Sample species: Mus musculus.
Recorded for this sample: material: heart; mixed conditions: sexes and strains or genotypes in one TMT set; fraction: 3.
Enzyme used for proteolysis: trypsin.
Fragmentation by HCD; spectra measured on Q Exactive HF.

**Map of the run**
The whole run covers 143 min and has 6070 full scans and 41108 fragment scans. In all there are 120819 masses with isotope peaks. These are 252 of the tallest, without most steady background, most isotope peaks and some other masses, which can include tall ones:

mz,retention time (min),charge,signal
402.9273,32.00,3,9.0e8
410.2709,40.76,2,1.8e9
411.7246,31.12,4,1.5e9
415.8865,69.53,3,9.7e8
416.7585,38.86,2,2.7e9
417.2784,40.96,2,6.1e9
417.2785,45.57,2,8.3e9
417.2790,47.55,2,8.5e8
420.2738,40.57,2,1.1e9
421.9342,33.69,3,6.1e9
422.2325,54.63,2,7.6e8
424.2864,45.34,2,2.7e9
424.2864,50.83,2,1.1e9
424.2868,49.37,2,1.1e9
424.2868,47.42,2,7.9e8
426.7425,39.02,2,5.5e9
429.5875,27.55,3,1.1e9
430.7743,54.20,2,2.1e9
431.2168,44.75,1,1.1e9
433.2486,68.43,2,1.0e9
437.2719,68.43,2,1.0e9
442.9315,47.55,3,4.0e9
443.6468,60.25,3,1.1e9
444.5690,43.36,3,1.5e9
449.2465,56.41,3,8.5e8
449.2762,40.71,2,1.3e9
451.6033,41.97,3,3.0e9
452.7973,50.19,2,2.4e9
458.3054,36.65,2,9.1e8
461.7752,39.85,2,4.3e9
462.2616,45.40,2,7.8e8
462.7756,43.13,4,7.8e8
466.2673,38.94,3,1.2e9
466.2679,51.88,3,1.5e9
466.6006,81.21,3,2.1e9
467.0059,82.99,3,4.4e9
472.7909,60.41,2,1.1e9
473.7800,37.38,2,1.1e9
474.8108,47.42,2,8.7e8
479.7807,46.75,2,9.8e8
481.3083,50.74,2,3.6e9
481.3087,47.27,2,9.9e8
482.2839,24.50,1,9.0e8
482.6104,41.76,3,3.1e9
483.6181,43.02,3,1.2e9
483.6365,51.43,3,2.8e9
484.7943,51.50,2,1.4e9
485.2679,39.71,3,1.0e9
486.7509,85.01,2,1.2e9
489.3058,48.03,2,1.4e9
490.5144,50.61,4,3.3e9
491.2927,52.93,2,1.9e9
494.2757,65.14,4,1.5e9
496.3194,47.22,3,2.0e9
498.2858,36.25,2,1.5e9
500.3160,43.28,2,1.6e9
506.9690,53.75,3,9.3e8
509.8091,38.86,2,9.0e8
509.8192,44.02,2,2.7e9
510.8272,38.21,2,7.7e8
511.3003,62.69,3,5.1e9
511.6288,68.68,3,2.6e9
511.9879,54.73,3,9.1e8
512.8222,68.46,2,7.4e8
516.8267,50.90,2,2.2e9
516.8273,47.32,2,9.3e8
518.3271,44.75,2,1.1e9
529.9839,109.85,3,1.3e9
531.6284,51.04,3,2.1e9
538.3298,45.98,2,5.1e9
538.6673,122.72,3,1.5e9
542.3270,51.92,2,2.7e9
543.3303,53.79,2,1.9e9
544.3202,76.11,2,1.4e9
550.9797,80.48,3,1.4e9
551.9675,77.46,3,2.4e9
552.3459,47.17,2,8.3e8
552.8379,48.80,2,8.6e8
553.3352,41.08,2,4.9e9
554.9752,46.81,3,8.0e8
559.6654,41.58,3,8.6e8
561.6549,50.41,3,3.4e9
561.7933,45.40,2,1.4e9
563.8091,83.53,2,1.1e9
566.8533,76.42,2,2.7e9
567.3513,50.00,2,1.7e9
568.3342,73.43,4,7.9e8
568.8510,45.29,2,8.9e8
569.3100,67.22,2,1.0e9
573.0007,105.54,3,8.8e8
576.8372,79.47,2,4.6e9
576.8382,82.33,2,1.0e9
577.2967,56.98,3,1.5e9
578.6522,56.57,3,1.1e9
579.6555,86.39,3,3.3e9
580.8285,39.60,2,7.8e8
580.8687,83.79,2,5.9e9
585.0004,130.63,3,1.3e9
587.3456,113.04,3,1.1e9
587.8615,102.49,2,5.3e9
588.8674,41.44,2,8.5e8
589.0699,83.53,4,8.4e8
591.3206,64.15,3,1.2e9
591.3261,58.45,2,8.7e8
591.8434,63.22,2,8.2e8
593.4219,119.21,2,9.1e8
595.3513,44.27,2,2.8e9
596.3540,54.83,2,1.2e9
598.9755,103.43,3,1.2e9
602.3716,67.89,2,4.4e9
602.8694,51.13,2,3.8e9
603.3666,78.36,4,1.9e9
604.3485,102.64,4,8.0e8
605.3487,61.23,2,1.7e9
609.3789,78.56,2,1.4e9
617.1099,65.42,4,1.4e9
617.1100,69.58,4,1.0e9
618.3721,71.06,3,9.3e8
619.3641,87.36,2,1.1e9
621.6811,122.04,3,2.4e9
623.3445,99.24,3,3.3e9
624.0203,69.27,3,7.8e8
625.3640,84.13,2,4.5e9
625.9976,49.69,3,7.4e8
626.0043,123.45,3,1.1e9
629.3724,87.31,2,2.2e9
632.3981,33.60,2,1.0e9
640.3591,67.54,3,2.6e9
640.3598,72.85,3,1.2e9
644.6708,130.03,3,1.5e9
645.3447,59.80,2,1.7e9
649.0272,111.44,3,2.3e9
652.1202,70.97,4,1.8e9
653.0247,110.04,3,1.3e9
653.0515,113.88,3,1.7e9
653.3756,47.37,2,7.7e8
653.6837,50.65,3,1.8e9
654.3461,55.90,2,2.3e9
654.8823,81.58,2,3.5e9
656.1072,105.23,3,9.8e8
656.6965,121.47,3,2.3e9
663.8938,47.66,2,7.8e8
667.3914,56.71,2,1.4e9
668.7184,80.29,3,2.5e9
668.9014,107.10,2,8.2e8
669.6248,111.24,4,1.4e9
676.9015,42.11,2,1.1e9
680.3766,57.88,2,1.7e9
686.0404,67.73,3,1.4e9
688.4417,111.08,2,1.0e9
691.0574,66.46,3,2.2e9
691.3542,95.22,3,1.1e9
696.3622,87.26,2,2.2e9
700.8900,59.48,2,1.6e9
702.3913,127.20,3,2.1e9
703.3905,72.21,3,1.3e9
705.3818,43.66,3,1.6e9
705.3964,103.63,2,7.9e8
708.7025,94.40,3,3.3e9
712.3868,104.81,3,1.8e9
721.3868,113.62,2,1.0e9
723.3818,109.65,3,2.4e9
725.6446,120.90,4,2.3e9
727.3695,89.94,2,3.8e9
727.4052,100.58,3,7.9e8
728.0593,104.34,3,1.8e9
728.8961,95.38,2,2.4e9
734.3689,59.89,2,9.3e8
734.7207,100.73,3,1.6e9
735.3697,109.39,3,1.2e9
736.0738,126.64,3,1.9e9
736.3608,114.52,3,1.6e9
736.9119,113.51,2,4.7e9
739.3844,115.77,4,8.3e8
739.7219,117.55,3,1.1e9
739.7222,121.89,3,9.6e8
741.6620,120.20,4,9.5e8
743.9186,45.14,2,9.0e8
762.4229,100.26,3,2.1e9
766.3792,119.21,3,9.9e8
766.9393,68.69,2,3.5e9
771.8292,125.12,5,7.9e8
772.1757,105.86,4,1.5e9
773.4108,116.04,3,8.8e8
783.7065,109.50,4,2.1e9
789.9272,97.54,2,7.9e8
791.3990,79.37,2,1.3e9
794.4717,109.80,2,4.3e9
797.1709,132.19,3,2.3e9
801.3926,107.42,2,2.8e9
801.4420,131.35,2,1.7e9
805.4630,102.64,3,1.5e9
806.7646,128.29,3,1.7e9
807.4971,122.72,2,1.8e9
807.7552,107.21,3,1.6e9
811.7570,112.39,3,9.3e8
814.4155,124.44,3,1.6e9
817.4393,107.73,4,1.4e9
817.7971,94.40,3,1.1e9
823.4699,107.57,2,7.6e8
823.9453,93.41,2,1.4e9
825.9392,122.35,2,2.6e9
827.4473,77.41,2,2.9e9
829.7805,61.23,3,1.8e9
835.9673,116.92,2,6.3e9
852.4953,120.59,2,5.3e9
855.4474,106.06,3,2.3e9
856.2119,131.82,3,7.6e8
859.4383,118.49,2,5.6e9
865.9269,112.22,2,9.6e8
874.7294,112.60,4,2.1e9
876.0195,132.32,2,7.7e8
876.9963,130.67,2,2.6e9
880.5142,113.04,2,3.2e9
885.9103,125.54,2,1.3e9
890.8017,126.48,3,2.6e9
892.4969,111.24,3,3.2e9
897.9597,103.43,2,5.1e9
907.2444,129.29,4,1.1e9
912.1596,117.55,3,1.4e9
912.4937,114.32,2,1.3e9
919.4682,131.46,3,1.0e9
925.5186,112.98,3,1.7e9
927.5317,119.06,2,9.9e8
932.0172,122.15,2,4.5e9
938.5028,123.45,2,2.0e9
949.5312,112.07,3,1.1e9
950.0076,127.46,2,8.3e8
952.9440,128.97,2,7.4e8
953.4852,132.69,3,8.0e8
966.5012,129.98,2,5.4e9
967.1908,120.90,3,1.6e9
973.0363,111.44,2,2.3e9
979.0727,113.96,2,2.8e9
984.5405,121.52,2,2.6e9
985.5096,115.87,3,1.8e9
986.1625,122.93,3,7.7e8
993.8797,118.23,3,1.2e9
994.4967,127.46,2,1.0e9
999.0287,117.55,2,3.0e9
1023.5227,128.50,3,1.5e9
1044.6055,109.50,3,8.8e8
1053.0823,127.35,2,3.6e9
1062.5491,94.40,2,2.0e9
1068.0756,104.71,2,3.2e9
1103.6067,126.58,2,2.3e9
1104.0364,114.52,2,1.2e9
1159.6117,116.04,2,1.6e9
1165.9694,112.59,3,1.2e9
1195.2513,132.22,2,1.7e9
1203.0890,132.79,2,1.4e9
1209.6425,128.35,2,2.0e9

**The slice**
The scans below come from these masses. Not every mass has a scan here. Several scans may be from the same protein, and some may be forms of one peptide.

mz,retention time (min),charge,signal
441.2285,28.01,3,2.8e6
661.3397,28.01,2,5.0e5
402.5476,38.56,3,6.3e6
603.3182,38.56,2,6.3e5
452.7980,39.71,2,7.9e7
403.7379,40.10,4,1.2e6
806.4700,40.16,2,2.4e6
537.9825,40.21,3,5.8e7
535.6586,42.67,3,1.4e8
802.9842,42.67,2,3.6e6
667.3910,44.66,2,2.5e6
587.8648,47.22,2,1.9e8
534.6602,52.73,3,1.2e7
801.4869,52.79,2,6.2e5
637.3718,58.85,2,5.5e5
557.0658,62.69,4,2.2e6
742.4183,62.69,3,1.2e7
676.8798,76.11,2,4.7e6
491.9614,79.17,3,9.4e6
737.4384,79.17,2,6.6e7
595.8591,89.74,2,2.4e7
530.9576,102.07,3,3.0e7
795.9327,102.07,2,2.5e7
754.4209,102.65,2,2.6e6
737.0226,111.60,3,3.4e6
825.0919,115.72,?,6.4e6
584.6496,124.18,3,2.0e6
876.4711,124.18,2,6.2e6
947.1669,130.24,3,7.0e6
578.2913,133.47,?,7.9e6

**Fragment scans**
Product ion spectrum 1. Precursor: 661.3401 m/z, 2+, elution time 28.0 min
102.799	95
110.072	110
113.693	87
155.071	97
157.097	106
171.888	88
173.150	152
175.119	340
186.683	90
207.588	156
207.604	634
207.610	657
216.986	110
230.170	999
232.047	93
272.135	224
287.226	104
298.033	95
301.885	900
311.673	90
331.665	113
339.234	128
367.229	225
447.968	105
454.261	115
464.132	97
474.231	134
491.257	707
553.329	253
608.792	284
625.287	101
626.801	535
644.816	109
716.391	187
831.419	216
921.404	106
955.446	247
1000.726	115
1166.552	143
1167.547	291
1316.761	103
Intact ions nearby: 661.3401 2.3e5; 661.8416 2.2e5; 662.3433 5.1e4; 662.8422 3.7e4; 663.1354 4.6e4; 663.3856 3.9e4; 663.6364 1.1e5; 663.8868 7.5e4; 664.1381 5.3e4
Peak labels: {"y1 +R": 175.119, "y4 +TTN": 491.257, "y8": 955.446, "b1 +(tmt)-H": 367.229, "b2 +S": 454.261, "b3 +V": 553.329, "b4 +Y": 716.391, "b5 +D": 831.419, "y2-NH3": 272.135, "y4-NH3": 474.231, "a1": 339.234, "imm H": 110.072, "whole tag": 230.170}
Rank 1: (tmt)-HSVYDTTNR
How sure: 99%

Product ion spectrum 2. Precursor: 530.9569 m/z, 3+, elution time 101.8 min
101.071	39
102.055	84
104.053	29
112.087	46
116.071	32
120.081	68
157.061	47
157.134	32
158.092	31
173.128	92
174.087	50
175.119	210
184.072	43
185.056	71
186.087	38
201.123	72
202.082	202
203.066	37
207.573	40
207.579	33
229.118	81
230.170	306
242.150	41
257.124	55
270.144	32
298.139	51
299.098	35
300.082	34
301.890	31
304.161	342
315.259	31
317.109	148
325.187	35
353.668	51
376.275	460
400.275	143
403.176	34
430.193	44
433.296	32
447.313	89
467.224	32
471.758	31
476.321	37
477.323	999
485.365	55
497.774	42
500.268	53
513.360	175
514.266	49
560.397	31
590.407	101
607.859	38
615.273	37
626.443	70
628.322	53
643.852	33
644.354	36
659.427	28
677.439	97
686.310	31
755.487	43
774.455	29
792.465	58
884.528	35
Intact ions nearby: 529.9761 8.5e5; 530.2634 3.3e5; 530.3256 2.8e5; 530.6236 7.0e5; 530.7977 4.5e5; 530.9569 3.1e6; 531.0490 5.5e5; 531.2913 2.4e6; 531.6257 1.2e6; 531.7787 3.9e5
Peak labels: {"y1 +K(tmt)": 376.275, "y2 +T": 477.323, "y3 +I": 590.407, "y4 +S": 677.439, "y5 +D": 792.465, "b2 +NS": 202.082, "b3 +D": 317.109, "b4 +I": 430.193, "b6 +QG": 615.273, "b7 +A": 686.310, "y4-H2O": 659.427, "y5-H2O": 774.455, "b2-H2O": 184.072, "b2-NH3": 185.056, "b3-H2O": 299.098, "b3-NH3": 300.082, "a2": 174.087, "internal-QG-CO": 158.092, "internal-SI-CO": 173.128, "internal-QG": 186.087, "internal-SI": 201.123, "internal-SD": 203.066, "internal-DI": 229.118, "internal-IQ": 242.150, "internal-QGA": 257.124, "imm Q": 101.071, "whole tag": 230.170}
Rank 1: NSDIQGALDSITK(tmt)
How sure: 99%

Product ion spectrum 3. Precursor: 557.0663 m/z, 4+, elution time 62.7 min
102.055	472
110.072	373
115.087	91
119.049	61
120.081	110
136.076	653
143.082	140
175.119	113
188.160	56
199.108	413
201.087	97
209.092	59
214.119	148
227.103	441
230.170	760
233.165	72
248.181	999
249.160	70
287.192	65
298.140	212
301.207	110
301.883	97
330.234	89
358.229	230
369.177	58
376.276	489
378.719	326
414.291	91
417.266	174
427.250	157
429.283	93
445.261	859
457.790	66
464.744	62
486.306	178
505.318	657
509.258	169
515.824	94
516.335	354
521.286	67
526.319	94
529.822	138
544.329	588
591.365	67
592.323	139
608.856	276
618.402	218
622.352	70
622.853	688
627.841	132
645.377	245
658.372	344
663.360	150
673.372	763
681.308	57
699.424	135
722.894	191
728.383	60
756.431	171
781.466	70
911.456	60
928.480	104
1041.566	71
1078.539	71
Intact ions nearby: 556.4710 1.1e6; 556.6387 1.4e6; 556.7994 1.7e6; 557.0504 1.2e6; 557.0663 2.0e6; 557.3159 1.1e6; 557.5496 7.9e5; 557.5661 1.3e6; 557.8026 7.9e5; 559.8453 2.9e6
Peak labels: {"y1 +K(tmt)": 376.276, "y2 +E": 505.318, "y3 +I": 618.402, "y4 +Y": 781.466, "b4++": 429.283, "b5++ +N": 486.306, "b6++ +S": 529.822, "b8++ +GE": 622.853, "b9++ +A": 658.372, "b10++ +E": 722.894, "imm E": 102.055, "imm Y": 136.076, "whole tag": 230.170}
Rank 1: (tmt)-K(tmt)AAQNSGEAEYIEK(tmt)
How sure: 99%

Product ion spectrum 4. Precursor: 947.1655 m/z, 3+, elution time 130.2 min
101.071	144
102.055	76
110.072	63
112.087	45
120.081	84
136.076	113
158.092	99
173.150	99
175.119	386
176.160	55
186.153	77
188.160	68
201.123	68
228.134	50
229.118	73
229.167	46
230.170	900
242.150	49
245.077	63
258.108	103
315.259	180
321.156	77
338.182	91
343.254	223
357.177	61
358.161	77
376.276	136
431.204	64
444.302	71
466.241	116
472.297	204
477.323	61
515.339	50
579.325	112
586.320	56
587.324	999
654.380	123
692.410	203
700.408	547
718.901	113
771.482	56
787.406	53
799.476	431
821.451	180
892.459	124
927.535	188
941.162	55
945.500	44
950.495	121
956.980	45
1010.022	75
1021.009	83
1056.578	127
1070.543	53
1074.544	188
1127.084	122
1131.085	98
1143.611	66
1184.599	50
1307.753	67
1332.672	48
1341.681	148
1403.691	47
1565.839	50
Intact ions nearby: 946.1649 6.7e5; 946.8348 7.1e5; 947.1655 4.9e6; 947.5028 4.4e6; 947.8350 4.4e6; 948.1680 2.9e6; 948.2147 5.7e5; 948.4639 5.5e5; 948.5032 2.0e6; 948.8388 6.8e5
Peak labels: {"y1 +R": 175.119, "y2 +Y": 338.182, "y3 +Q": 466.241, "y4 +L": 579.325, "y5 +L": 692.410, "y6 +E": 821.451, "y7 +E": 950.495, "y8 +K(tmt)": 1307.753, "y8++": 654.380, "y9++ +E": 718.901, "y10 +E": 1565.839, "y12++ +SM": 892.459, "y13++ +E": 956.980, "y14++ +Q": 1021.009, "y15++ +V": 1070.543, "y16++ +L": 1127.084, "y17++ +D": 1184.599, "b1 +(tmt)-L": 343.254, "b2 +E": 472.297, "b3 +D": 587.324, "b4 +L": 700.408, "b5 +V": 799.476, "b6 +Q": 927.535, "b7 +E": 1056.578, "b8 +S": 1143.611, "b10 +ME": 1403.691, "b12++ +EK(tmt)": 945.500, "b13++ +E": 1010.022, "b14++ +E": 1074.544, "b15++ +L": 1131.085, "y1-NH3": 158.092, "y2-NH3": 321.156, "a1": 315.259, "a2": 444.302, "a5": 771.482, "prec-H2O+++": 941.162, "internal-DL-CO": 201.123, "internal-VQ": 228.134, "internal-DL": 229.118, "internal-LQ": 242.150, "internal-ED": 245.077, "internal-QE": 258.108, "internal-VQE": 357.177, "internal-EDL": 358.161, "imm Q": 101.071, "imm E": 102.055, "imm R-NH3": 112.087, "imm Y": 136.076, "whole tag": 230.170}
Rank 1: (tmt)-LEDLVQESMEEK(tmt)EELLQYR
How sure: 99%

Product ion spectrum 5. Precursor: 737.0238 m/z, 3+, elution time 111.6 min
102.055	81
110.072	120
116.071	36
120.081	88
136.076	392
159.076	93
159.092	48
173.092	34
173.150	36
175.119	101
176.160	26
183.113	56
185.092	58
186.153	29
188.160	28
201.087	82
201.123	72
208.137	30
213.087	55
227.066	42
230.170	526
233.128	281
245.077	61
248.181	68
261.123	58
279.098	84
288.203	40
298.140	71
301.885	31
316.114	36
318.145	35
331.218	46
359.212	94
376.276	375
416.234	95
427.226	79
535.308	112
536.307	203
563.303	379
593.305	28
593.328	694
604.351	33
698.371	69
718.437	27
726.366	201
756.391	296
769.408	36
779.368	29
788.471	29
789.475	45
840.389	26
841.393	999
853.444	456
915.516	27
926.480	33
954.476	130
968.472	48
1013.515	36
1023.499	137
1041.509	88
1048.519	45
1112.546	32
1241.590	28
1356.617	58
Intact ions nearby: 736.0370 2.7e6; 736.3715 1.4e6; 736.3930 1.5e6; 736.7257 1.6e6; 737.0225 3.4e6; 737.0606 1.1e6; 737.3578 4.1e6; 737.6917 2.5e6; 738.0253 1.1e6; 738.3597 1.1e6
Peak labels: {"y1 +K(tmt)": 376.276, "y2 +C(cam)": 536.307, "y3 +G": 593.328, "y4 +Y": 756.391, "y5 +P": 853.444, "y5++": 427.226, "y6 +D": 968.472, "b1 +(tmt)-E": 359.212, "b2 +G": 416.234, "b3 +F": 563.303, "b4 +Y": 726.366, "b5 +D": 841.393, "b6 +L": 954.476, "b7 +S": 1041.509, "b8 +A": 1112.546, "b9 +E": 1241.590, "b10 +D": 1356.617, "b7-H2O": 1023.499, "a1": 331.218, "a3": 535.308, "a4": 698.371, "a6": 926.480, "a7": 1013.515, "internal-SA": 159.076, "internal-AE-CO": 173.092, "internal-LS-H2O": 183.113, "internal-DP-CO": 185.092, "internal-AE": 201.087, "internal-LS": 201.123, "internal-DP": 213.087, "internal-ED-H2O": 227.066, "internal-PY-CO": 233.128, "internal-ED": 245.077, "internal-PY": 261.123, "internal-YD": 279.098, "internal-AED": 316.114, "internal-PYG": 318.145, "imm E": 102.055, "imm F": 120.081, "imm Y": 136.076, "whole tag": 230.170}
Rank 1: (tmt)-EGFYDLSAEDPYGC(cam)K(tmt)
How sure: 99%

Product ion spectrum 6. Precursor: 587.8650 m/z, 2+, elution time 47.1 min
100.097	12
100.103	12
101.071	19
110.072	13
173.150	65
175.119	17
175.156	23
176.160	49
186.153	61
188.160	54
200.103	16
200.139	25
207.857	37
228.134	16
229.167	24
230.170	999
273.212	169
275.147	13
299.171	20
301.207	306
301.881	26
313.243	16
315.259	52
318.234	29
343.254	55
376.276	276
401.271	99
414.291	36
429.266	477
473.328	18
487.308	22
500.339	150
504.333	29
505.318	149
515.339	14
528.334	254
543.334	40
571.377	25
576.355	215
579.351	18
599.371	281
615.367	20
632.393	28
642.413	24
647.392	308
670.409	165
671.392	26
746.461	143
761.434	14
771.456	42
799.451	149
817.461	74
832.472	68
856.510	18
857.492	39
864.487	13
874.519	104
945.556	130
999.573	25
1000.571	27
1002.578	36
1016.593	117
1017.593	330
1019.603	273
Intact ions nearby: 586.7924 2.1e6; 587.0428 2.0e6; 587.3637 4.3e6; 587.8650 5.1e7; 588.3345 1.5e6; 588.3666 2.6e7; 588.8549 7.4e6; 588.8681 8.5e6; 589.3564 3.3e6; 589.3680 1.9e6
Peak labels: {"y1 +K(tmt)": 376.276, "y2 +E": 505.318, "y3 +A": 576.355, "y4 +A": 647.392, "y5 +V": 746.461, "y6 +Q": 874.519, "b1 +(tmt)-A": 301.207, "b2 +Q": 429.266, "b3 +V": 528.334, "b4 +A": 599.371, "b5 +A": 670.409, "b6 +E": 799.451, "y2-H2O": 487.308, "y6-H2O": 856.510, "y6-NH3": 857.492, "a1": 273.212, "a2": 401.271, "a3": 500.339, "a4": 571.377, "a5": 642.413, "a6": 771.456, "prec-NH3++": 579.351, "internal-QV-CO": 200.139, "internal-QV": 228.134, "internal-QVA": 299.171, "imm Q": 101.071, "whole tag": 230.170}
Rank 1: (tmt)-AQVAAEK(tmt)
How sure: 99%

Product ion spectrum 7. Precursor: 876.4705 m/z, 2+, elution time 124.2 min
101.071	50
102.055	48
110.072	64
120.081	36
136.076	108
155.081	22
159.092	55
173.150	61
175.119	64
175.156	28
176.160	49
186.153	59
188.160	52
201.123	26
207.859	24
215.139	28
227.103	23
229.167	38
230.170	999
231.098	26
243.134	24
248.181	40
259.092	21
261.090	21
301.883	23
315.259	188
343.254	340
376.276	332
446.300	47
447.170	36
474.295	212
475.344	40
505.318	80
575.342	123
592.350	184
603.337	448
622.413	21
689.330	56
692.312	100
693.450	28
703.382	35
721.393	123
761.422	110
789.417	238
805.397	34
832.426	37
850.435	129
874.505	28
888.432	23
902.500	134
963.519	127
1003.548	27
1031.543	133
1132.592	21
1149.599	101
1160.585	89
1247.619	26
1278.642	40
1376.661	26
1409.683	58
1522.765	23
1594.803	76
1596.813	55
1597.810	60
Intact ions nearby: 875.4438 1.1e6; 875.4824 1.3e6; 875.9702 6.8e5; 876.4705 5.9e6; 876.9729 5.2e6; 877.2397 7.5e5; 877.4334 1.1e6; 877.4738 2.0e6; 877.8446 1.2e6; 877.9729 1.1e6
Peak labels: {"y1 +K(tmt)": 376.276, "y2 +E": 505.318, "y3 +S": 592.350, "y4 +E": 721.393, "y5 +E": 850.435, "y6 +L": 963.519, "y7 +W": 1149.599, "y8 +E": 1278.642, "y9 +M": 1409.683, "b1 +(tmt)-L": 343.254, "b2 +M": 474.295, "b3 +E": 603.337, "b4 +W": 789.417, "b5 +L": 902.500, "b6 +E": 1031.543, "b7 +E": 1160.585, "b8 +S": 1247.619, "b9 +E": 1376.661, "y4-H2O": 703.382, "y5-H2O": 832.426, "a1": 315.259, "a2": 446.300, "a3": 575.342, "a4": 761.422, "a5": 874.505, "a6": 1003.548, "a7": 1132.592, "internal-LE-CO": 215.139, "internal-EE-CO": 231.098, "internal-LE": 243.134, "internal-EE": 259.092, "internal-ME": 261.090, "internal-MEW": 447.170, "imm E": 102.055, "imm W": 159.092, "whole tag": 230.170}
Rank 1: (tmt)-LMEWLEESEK(tmt)
How sure: 99%

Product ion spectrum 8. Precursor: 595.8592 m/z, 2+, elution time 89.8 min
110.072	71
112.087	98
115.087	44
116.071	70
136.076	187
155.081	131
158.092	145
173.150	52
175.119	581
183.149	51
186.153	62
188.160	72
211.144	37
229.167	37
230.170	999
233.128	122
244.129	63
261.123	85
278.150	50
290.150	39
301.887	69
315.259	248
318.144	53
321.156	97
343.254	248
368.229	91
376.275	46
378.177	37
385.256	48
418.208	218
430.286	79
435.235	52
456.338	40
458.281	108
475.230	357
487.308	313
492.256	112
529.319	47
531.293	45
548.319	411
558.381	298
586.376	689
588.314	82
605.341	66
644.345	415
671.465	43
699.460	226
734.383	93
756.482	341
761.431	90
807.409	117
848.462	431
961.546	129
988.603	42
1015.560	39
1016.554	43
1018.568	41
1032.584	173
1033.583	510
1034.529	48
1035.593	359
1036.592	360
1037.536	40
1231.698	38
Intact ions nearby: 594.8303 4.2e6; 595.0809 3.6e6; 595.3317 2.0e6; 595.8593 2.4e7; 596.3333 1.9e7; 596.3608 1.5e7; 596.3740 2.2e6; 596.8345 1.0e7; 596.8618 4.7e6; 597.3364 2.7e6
Peak labels: {"y1 +R": 175.119, "y3 +PY": 435.235, "y4 +G": 492.256, "y5 +I": 605.341, "y7 +GV": 761.431, "y8 +S": 848.462, "b1 +(tmt)-I": 343.254, "b2 +S": 430.286, "b3 +G": 487.308, "b4 +V": 586.376, "b5 +I": 699.460, "b6 +G": 756.482, "y1-NH3": 158.092, "y2-NH3": 321.156, "y3-NH3": 418.208, "y4-NH3": 475.230, "y5-NH3": 588.314, "a1": 315.259, "a4": 558.381, "a5": 671.465, "internal-GP": 155.081, "internal-PY-CO": 233.128, "internal-SGV": 244.129, "internal-PY": 261.123, "internal-GPY": 318.144, "imm R-NH3": 112.087, "imm Y": 136.076, "whole tag": 230.170}
Rank 1: (tmt)-ISGVIGPYR
How sure: 99%
Likely interfering peptide: (tmt)-LDADYPLR (2+), giving y3 385.256, b2 458.281, b3 529.319, y4 548.319, b4 644.345, y6 734.383, b5 807.409

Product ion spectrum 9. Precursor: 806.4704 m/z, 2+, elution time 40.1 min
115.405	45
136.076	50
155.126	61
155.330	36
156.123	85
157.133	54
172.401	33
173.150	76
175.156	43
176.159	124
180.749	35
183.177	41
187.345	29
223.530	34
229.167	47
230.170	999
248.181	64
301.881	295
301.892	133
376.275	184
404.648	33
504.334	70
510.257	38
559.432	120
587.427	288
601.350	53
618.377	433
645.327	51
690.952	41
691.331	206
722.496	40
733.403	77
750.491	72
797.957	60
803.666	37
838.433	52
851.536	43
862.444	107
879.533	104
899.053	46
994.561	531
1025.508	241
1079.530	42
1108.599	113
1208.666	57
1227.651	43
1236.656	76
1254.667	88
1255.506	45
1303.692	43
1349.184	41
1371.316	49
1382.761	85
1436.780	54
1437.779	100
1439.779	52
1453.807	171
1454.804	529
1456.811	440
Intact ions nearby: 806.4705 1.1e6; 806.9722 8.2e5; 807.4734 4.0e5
Peak labels: {"y1 +K(tmt)": 376.275, "y2 +Q": 504.334, "y3 +N": 618.377, "y4 +D": 733.403, "y5 +E": 862.444, "y6 +Y": 1025.508, "b1 +(tmt)-K(tmt)": 587.427, "b2 +Y": 750.491, "b3 +E": 879.533, "b4 +D": 994.561, "b5 +N": 1108.599, "b6 +Q": 1236.656, "y3-NH3": 601.350, "a1": 559.432, "a2": 722.496, "a3": 851.536, "a6": 1208.666, "prec-NH3++": 797.957, "imm Y": 136.076, "whole tag": 230.170}
Rank 1: (tmt)-K(tmt)YEDNQK(tmt)
How sure: 99%

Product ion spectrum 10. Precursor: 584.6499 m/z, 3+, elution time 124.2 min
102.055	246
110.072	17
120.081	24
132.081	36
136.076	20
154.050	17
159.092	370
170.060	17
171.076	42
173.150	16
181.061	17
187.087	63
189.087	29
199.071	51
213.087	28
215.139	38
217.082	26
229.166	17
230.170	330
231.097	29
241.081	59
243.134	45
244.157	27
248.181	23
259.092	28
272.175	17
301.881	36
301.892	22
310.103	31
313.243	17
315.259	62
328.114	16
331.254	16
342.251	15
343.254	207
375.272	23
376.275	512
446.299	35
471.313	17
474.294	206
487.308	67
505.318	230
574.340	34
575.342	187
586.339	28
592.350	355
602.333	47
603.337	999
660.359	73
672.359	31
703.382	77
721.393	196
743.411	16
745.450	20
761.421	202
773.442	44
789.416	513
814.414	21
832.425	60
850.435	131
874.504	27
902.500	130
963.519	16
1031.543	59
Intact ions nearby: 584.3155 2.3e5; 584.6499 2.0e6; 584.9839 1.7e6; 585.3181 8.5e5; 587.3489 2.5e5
The same neutral mass as scan 7, in a different charge state and at about the same time. Shared peaks include scan 7's b5, b6, y1, y2, y3, y4, y5 and y6.
Peak labels: {"y1 +K(tmt)": 376.275, "y2 +E": 505.318, "y3 +S": 592.350, "y4 +E": 721.393, "y5 +E": 850.435, "y6 +L": 963.519, "b1 +(tmt)-L": 343.254, "b2 +M": 474.294, "b3 +E": 603.337, "b4 +W": 789.416, "b5 +L": 902.500, "b6 +E": 1031.543, "y2-H2O": 487.308, "y2-H2O++": 244.157, "y3-H2O": 574.340, "y4-H2O": 703.382, "y5-H2O": 832.425, "a1": 315.259, "a2": 446.299, "a3": 575.342, "a4": 761.421, "a5": 874.504, "internal-ES-CO": 189.087, "internal-ES-H2O": 199.071, "internal-LE-CO": 215.139, "internal-ES": 217.082, "internal-EE-CO": 231.097, "internal-EE-H2O": 241.081, "internal-LE": 243.134, "internal-EE": 259.092, "imm E": 102.055, "imm W": 159.092, "whole tag": 230.170}
Rank 1: (tmt)-LMEWLEESEK(tmt)
How sure: 99%

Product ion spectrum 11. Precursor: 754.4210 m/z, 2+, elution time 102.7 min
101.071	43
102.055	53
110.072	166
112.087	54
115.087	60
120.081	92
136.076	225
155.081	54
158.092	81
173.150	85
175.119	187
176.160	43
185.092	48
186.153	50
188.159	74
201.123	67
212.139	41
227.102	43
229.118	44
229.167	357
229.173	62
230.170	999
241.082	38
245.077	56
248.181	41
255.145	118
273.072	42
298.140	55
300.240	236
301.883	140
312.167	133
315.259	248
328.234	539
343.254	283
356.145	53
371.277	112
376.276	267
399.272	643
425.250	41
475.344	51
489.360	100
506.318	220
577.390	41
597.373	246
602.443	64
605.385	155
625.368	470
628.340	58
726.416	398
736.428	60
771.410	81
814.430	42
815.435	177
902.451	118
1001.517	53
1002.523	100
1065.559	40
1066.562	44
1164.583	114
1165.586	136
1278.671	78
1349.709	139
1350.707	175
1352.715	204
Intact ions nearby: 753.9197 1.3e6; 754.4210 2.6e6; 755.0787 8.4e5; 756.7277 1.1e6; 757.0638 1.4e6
Peak labels: {"y1 +R": 175.119, "y8": 771.410, "y9 +M": 902.451, "y10 +V": 1001.517, "y11 +Y": 1164.583, "b1 +(tmt)-L": 343.254, "b2 +Y": 506.318, "b3 +V": 605.385, "b4 +M": 736.428, "b8": 1065.559, "y1-NH3": 158.092, "y2-NH3": 255.145, "y3-NH3": 312.167, "y4-NH3": 425.250, "a1": 315.259, "a3": 577.390, "imm Q": 101.071, "imm R-NH3": 112.087, "imm Y": 136.076, "whole tag": 230.170, "y10 iso1": 1002.523, "b8 iso1": 1066.562, "y11 iso1": 1165.586}
Rank 1: (tmt)-LYVMGGSQLGPR at M+1
How sure: 99%

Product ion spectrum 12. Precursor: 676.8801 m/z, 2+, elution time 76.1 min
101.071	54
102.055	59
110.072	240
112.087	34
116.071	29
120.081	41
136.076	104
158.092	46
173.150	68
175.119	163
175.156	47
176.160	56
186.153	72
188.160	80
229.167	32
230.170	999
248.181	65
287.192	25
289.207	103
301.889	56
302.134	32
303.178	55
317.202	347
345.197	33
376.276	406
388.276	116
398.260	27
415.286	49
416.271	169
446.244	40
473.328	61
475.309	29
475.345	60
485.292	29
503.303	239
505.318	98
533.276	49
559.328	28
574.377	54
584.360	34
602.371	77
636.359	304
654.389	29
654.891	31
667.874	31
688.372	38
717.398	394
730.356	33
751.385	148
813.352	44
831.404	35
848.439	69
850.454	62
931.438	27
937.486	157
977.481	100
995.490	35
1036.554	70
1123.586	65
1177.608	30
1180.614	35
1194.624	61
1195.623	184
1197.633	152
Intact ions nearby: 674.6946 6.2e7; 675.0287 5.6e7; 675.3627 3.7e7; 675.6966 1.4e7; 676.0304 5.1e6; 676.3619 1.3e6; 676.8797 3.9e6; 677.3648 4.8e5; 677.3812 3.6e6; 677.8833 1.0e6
Peak labels: {"y1 +K(tmt)": 376.276, "y2 +E": 505.318, "y3 +M": 636.359, "y4 +D": 751.385, "y5 +V": 850.454, "y6 +S": 937.486, "y7 +V": 1036.554, "b1 +(tmt)-S": 317.202, "b2 +V": 416.271, "b3 +S": 503.303, "b4 +V": 602.371, "b5 +D": 717.398, "b6 +M": 848.439, "b7 +E": 977.481, "b2-H2O": 398.260, "b3-H2O": 485.292, "b4-H2O": 584.360, "a1": 289.207, "a2": 388.276, "a3": 475.309, "a4": 574.377, "prec-H2O++": 667.874, "internal-SVD": 302.134, "imm E": 102.055, "whole tag": 230.170}
Rank 1: (tmt)-SVSVDMEK(tmt)
How sure: 99%

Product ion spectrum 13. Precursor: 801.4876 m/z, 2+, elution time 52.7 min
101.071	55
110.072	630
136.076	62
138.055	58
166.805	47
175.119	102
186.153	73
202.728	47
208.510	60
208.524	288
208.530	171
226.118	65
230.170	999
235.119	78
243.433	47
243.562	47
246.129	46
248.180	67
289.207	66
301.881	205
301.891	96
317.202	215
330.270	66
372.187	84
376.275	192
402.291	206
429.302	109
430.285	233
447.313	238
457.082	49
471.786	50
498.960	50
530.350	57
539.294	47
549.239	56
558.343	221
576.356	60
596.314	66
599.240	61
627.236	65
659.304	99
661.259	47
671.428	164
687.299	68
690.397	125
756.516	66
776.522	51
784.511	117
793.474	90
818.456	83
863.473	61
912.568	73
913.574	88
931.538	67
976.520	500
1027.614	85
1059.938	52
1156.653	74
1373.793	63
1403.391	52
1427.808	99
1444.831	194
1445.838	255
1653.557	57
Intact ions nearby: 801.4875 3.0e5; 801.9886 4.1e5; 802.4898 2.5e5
Peak labels: {"y1 +K(tmt)": 376.275, "y2 +A": 447.313, "y3 +E": 576.356, "y4 +N": 690.397, "y5 +Q": 818.456, "y6 +L": 931.538, "b2 +K(tmt)A": 429.302, "b3 +E": 558.343, "b4 +L": 671.428, "b5 +L": 784.511, "b6 +Q": 912.568, "y2-NH3": 430.285, "a1": 330.270, "a3": 530.350, "a5": 756.516, "imm Q": 101.071, "whole tag": 230.170}
Rank 1: K(tmt)AELLQNEAK(tmt)
How sure: 80%
Could also be: (tmt)-KAELLQNEAK(tmt) (prob. 20%)

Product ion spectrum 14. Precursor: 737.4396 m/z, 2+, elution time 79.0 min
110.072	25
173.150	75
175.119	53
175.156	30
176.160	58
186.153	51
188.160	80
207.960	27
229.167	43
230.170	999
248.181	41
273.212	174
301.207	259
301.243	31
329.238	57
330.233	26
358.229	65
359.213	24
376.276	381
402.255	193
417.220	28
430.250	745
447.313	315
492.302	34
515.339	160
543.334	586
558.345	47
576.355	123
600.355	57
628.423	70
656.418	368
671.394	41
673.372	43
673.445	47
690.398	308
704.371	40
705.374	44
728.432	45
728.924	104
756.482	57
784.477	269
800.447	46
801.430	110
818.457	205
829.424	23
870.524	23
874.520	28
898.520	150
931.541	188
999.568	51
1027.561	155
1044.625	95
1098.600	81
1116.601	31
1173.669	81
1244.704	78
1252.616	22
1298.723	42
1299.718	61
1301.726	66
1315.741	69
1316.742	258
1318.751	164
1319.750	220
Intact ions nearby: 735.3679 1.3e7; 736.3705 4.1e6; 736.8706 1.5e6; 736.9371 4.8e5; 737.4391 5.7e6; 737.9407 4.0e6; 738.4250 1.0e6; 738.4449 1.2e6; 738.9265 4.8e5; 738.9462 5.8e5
Peak labels: {"y1 +K(tmt)": 376.276, "y2 +A": 447.313, "y3 +E": 576.355, "y4 +N": 690.398, "y5 +Q": 818.457, "y6 +L": 931.541, "y7 +L": 1044.625, "y8 +E": 1173.669, "b1 +(tmt)-A": 301.207, "b2 +E": 430.250, "b3 +L": 543.334, "b4 +L": 656.418, "b5 +Q": 784.477, "b6 +N": 898.520, "b7 +E": 1027.561, "b8 +A": 1098.600, "y3-H2O": 558.345, "y4-NH3": 673.372, "y5-H2O": 800.447, "y5-NH3": 801.430, "a1": 273.212, "a2": 402.255, "a3": 515.339, "a4": 628.423, "a5": 756.482, "a6": 870.524, "a7": 999.568, "prec-H2O++": 728.432, "prec-NH3++": 728.924, "whole tag": 230.170}
Rank 1: (tmt)-AELLQNEAK(tmt)
How sure: 99%

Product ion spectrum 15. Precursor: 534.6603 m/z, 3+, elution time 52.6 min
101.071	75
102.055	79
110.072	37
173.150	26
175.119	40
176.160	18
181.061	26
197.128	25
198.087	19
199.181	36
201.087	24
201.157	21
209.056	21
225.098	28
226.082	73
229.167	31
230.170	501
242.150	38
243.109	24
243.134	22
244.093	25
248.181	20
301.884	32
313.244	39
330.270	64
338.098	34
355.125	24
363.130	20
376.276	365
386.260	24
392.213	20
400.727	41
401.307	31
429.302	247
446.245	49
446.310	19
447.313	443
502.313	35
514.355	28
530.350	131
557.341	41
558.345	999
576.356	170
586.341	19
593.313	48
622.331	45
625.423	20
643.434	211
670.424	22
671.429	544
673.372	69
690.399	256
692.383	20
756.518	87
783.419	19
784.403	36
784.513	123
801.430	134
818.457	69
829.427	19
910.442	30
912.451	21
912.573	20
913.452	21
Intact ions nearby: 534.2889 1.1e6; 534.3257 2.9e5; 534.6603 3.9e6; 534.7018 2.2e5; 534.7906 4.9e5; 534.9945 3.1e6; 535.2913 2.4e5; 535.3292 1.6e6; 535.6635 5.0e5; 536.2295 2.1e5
Against scan 14, this peptide measures about 128.09 Da heavier. Shared peaks include scan 14's y1, y2, y3, y4 and y5. Shifted by that mass: scan 14's b1 to 429.302 (b2 here), b2 to 558.345 (b3 here), b3 to 671.429 (b4 here), b4 to 784.513 (b5 here), b5 to 912.573 (b6 here).
Peak labels: {"y1 +K(tmt)": 376.276, "y2 +A": 447.313, "y3 +E": 576.356, "y4 +N": 690.399, "y5 +Q": 818.457, "b2 +K(tmt)A": 429.302, "b3 +E": 558.345, "b4 +L": 671.429, "b5 +L": 784.513, "b6 +Q": 912.573, "y4-NH3": 673.372, "y5-NH3": 801.430, "y5-H2O++": 400.727, "a1": 330.270, "a2": 401.307, "a3": 530.350, "a4": 643.434, "a5": 756.518, "internal-AE": 201.087, "internal-NE-H2O": 226.082, "internal-LQ": 242.150, "internal-QN": 243.109, "internal-EL": 243.134, "internal-NE": 244.093, "imm Q": 101.071, "imm E": 102.055, "whole tag": 230.170}
Rank 1: K(tmt)AELLQNEAK(tmt)
How sure: 95%

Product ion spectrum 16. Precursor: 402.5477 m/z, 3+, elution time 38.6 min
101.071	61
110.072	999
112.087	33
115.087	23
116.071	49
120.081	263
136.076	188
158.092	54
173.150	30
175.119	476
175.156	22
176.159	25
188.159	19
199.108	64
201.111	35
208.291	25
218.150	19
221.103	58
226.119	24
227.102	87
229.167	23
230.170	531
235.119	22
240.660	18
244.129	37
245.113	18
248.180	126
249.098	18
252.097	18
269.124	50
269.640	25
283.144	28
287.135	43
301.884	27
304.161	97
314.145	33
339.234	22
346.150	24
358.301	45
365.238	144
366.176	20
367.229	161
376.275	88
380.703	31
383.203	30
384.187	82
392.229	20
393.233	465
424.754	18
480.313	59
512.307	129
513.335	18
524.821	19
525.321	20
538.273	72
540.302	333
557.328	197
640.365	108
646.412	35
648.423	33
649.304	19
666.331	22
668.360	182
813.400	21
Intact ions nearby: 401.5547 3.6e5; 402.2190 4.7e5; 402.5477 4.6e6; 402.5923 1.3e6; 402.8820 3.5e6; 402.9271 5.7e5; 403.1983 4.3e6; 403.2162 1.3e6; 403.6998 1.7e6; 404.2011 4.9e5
Peak labels: {"y1 +R": 175.119, "y2 +E": 304.161, "y3++ +P": 201.111, "y4 +H": 538.273, "y4++": 269.640, "y5 +Q": 666.331, "y6 +F": 813.400, "b1 +(tmt)-Y": 393.233, "b2 +F": 540.302, "b3 +Q": 668.360, "y1-NH3": 158.092, "y2-NH3": 287.135, "y3-H2O": 383.203, "y3-NH3": 384.187, "y5-NH3": 649.304, "a1": 365.238, "a2": 512.307, "a3": 640.365, "internal-PE-CO": 199.108, "internal-PE": 227.102, "internal-HP": 235.119, "imm Q": 101.071, "imm H": 110.072, "imm R-NH3": 112.087, "imm F": 120.081, "imm Y": 136.076, "whole tag": 230.170}
Rank 1: (tmt)-YFQHPER
How sure: 99%

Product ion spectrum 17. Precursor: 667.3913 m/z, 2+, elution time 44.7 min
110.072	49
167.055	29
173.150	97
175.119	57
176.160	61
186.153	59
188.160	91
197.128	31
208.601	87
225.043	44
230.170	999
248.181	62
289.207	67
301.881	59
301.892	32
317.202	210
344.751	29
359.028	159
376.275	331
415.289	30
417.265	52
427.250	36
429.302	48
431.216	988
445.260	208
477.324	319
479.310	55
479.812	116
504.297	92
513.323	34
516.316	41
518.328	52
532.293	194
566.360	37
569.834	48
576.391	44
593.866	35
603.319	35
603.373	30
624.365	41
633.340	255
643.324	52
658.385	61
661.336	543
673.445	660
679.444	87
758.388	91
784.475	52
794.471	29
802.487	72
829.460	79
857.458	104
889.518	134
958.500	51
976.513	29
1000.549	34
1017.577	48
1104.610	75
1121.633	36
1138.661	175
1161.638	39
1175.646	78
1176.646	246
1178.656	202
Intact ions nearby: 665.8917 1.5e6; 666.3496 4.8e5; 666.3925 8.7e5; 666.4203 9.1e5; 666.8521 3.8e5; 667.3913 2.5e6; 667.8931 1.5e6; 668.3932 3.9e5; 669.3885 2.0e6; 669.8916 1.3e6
Peak labels: {"y1 +K(tmt)": 376.275, "y2 +T": 477.324, "y3 +V": 576.391, "y4 +P": 673.445, "y5 +E": 802.487, "y6 +S": 889.518, "y7 +Q": 1017.577, "b1 +(tmt)-S": 317.202, "b2 +Q": 445.260, "b3 +S": 532.293, "b4 +E": 661.336, "b5 +P": 758.388, "b6 +V": 857.458, "b7 +T": 958.500, "y5-H2O": 784.475, "y7-NH3": 1000.549, "b2-H2O": 427.250, "b4-H2O": 643.324, "a1": 289.207, "a2": 417.265, "a3": 504.297, "a4": 633.340, "a6": 829.460, "prec-H2O++": 658.385, "internal-PV": 197.128, "whole tag": 230.170}
Rank 1: (tmt)-SQSEPVTK(tmt)
How sure: 99%

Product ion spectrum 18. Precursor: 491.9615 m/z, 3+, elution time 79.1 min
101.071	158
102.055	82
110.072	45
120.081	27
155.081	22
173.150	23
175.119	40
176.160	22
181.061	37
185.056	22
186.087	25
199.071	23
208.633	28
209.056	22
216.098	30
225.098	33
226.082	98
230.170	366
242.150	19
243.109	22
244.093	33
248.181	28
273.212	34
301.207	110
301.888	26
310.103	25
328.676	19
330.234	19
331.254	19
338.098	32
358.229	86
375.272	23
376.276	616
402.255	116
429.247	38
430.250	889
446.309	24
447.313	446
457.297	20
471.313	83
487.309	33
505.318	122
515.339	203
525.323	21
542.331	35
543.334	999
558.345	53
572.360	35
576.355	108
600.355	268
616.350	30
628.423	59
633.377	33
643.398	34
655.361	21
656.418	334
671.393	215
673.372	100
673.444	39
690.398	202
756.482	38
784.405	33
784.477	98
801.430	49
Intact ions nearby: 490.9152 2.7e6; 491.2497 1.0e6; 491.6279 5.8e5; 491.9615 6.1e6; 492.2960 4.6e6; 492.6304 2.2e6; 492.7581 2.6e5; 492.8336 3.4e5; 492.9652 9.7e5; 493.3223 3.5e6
Same neutral mass as scan 14, in a different charge state and at about the same time. The peaks in common include scan 14's b2, b3, b4, b5, y1, y2, y3 and y4.
Peak labels: {"y1 +K(tmt)": 376.276, "y2 +A": 447.313, "y3 +E": 576.355, "y4 +N": 690.398, "b1 +(tmt)-A": 301.207, "b2 +E": 430.250, "b3 +L": 543.334, "b4 +L": 656.418, "b5 +Q": 784.477, "y3-H2O": 558.345, "y4-NH3": 673.372, "y5-NH3": 801.430, "b3-H2O": 525.323, "a1": 273.212, "a2": 402.255, "a3": 515.339, "a4": 628.423, "a5": 756.482, "internal-NE-CO": 216.098, "internal-NE-H2O": 226.082, "internal-LQ": 242.150, "internal-QN": 243.109, "internal-NE": 244.093, "imm Q": 101.071, "imm E": 102.055, "whole tag": 230.170}
Rank 1: (tmt)-AELLQNEAK(tmt)
How sure: 99%

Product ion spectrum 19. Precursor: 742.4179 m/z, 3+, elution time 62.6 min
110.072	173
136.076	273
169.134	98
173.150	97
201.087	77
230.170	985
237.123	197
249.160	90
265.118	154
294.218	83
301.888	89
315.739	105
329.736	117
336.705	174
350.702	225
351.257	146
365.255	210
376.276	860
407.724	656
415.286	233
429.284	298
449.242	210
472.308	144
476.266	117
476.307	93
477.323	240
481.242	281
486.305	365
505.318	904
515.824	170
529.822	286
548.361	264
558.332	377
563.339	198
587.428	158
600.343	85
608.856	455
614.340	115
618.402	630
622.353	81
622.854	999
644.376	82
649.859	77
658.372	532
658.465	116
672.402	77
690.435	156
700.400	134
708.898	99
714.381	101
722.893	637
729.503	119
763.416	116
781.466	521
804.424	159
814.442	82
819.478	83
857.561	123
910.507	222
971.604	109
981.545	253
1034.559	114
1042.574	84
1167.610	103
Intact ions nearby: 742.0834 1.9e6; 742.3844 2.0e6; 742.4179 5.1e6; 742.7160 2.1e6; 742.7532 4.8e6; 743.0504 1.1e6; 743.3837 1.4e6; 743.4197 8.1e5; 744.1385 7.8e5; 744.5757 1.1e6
The same neutral mass as scan 3, in a different charge state and at about the same time. The peaks in common include that scan's b6++, b8++, b9++, b10++, y1, y2, y3 and y4.
Peak labels: {"y1 +K(tmt)": 376.276, "y2 +E": 505.318, "y3 +I": 618.402, "y4 +Y": 781.466, "y5 +E": 910.507, "y6 +A": 981.545, "y8 +GE": 1167.610, "b1 +(tmt)-K(tmt)": 587.428, "b1++": 294.218, "b2 +A": 658.465, "b2++": 329.736, "b3 +A": 729.503, "b3++": 365.255, "b4 +Q": 857.561, "b4++": 429.284, "b5 +N": 971.604, "b5++": 486.305, "b6++ +S": 529.822, "b7++ +G": 558.332, "b8++ +E": 622.854, "b9++ +A": 658.372, "b10++ +E": 722.893, "b11++ +Y": 804.424, "b8-NH3++": 614.340, "b9-NH3++": 649.859, "b10-NH3++": 714.381, "internal-EA": 201.087, "imm Y": 136.076, "whole tag": 230.170}
Rank 1: (tmt)-K(tmt)AAQNSGEAEYIEK(tmt)
How sure: 99%

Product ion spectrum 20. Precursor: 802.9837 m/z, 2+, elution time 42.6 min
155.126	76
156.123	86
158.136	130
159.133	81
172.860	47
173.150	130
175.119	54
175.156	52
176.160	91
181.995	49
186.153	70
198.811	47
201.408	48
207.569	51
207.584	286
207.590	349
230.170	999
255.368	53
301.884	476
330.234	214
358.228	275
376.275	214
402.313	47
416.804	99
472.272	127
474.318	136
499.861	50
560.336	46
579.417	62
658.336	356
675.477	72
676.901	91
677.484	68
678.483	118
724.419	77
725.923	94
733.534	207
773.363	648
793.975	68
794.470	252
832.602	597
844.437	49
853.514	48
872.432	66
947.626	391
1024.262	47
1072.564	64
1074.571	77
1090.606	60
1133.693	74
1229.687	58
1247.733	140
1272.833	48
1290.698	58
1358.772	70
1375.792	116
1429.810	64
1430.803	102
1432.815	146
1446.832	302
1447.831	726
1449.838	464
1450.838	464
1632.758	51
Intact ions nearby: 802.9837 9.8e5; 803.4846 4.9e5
Peak labels: {"y1 +K(tmt)": 376.275, "y2 +K(tmt)": 733.534, "y3 +V": 832.602, "y4 +D": 947.626, "y4++": 474.318, "y6 +AD": 1133.693, "y7 +N": 1247.733, "b1 +(tmt)-Q": 358.228, "b2 +N": 472.272, "b4 +AD": 658.336, "b5 +D": 773.363, "b6 +V": 872.432, "b7 +K(tmt)": 1229.687, "a1": 330.234, "a6": 844.437, "prec-H2O++": 793.975, "prec-NH3++": 794.470, "whole tag": 230.170}
Rank 1: (tmt)-QNADDVK(tmt)K(tmt)
How sure: 99%

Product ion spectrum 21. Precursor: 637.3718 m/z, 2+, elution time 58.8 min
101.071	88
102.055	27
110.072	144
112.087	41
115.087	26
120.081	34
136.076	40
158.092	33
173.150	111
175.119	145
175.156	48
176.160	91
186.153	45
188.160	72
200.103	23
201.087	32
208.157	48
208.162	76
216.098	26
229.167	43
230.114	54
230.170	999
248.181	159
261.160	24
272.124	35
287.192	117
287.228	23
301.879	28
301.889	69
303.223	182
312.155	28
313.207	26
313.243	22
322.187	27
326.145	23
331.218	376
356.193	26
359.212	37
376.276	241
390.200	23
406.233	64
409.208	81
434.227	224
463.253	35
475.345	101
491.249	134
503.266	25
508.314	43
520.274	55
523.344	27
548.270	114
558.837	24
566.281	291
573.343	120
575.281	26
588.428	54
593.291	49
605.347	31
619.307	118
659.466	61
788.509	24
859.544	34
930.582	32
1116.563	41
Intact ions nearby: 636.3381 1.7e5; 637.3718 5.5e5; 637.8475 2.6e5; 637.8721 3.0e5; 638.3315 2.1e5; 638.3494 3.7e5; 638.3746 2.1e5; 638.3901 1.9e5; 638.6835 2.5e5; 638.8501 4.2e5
Peak labels: {"y1 +K(tmt)": 376.276, "y2 +V": 475.345, "y3 +L": 588.428, "y4 +A": 659.466, "y5 +E": 788.509, "y6 +A": 859.544, "y7 +A": 930.582, "b2 +NT": 216.098, "b3-H2O": 326.145, "imm Q": 101.071, "imm E": 102.055, "whole tag": 230.170}
Rank 1: NTQAAEALVK(tmt)
How sure: 90%

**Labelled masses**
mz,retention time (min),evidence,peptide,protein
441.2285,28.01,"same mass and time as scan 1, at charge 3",(tmt)-HSVYDTTNR,Dst
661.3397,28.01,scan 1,(tmt)-HSVYDTTNR,Dst
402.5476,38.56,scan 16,(tmt)-YFQHPER,Lamb1
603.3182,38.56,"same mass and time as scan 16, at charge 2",(tmt)-YFQHPER,Lamb1
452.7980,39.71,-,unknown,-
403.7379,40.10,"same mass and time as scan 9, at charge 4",(tmt)-K(tmt)YEDNQK(tmt),Lamb1
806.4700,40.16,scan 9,(tmt)-K(tmt)YEDNQK(tmt),Lamb1
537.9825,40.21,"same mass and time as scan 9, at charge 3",(tmt)-K(tmt)YEDNQK(tmt),Lamb1
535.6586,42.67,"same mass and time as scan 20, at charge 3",(tmt)-QNADDVK(tmt)K(tmt),Lamb1
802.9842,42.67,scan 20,(tmt)-QNADDVK(tmt)K(tmt),Lamb1
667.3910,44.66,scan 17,(tmt)-SQSEPVTK(tmt),Dst
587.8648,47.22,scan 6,(tmt)-AQVAAEK(tmt),Lamb1
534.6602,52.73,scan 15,K(tmt)AELLQNEAK(tmt),Lamb1
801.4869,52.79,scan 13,K(tmt)AELLQNEAK(tmt) (site uncertain),Lamb1
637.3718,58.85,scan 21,NTQAAEALVK(tmt),Dst
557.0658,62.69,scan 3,(tmt)-K(tmt)AAQNSGEAEYIEK(tmt),Lamb1
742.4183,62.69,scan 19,(tmt)-K(tmt)AAQNSGEAEYIEK(tmt),Lamb1
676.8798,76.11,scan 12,(tmt)-SVSVDMEK(tmt),Dst
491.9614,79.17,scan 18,(tmt)-AELLQNEAK(tmt),Lamb1
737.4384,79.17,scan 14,(tmt)-AELLQNEAK(tmt),Lamb1
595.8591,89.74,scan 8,(tmt)-ISGVIGPYR,Lamb1
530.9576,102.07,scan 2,NSDIQGALDSITK(tmt),Lamb1
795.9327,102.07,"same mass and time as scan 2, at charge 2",NSDIQGALDSITK(tmt),Lamb1
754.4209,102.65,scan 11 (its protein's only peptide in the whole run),(tmt)-LYVMGGSQLGPR at M+1,Klhl31 (rests on one peptide)
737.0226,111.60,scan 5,(tmt)-EGFYDLSAEDPYGC(cam)K(tmt),Lamb1
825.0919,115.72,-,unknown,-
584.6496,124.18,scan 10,(tmt)-LMEWLEESEK(tmt),Dst
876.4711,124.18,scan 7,(tmt)-LMEWLEESEK(tmt),Dst
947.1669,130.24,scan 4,(tmt)-LEDLVQESMEEK(tmt)EELLQYR,a variant or close relative of Dst
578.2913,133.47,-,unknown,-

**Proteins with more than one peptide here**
- Scans 1, 4, 7, 10, 12, 17 and 21: 6 peptides of Dystonin (Dst, Q91ZU6) or of its close relatives.
- Scans 2, 3, 5, 6, 8, 9, 13, 14, 15, 16, 18, 19 and 20: 10 peptides of Laminin subunit beta-1 (Lamb1, P02469). These scans cover residues 381-387, 442-456, 1209-1217, 1311-1323, 1605-1611, 1661-1674, 1681-1688, 1718-1727 and 1746-1752 of its 1786 residues.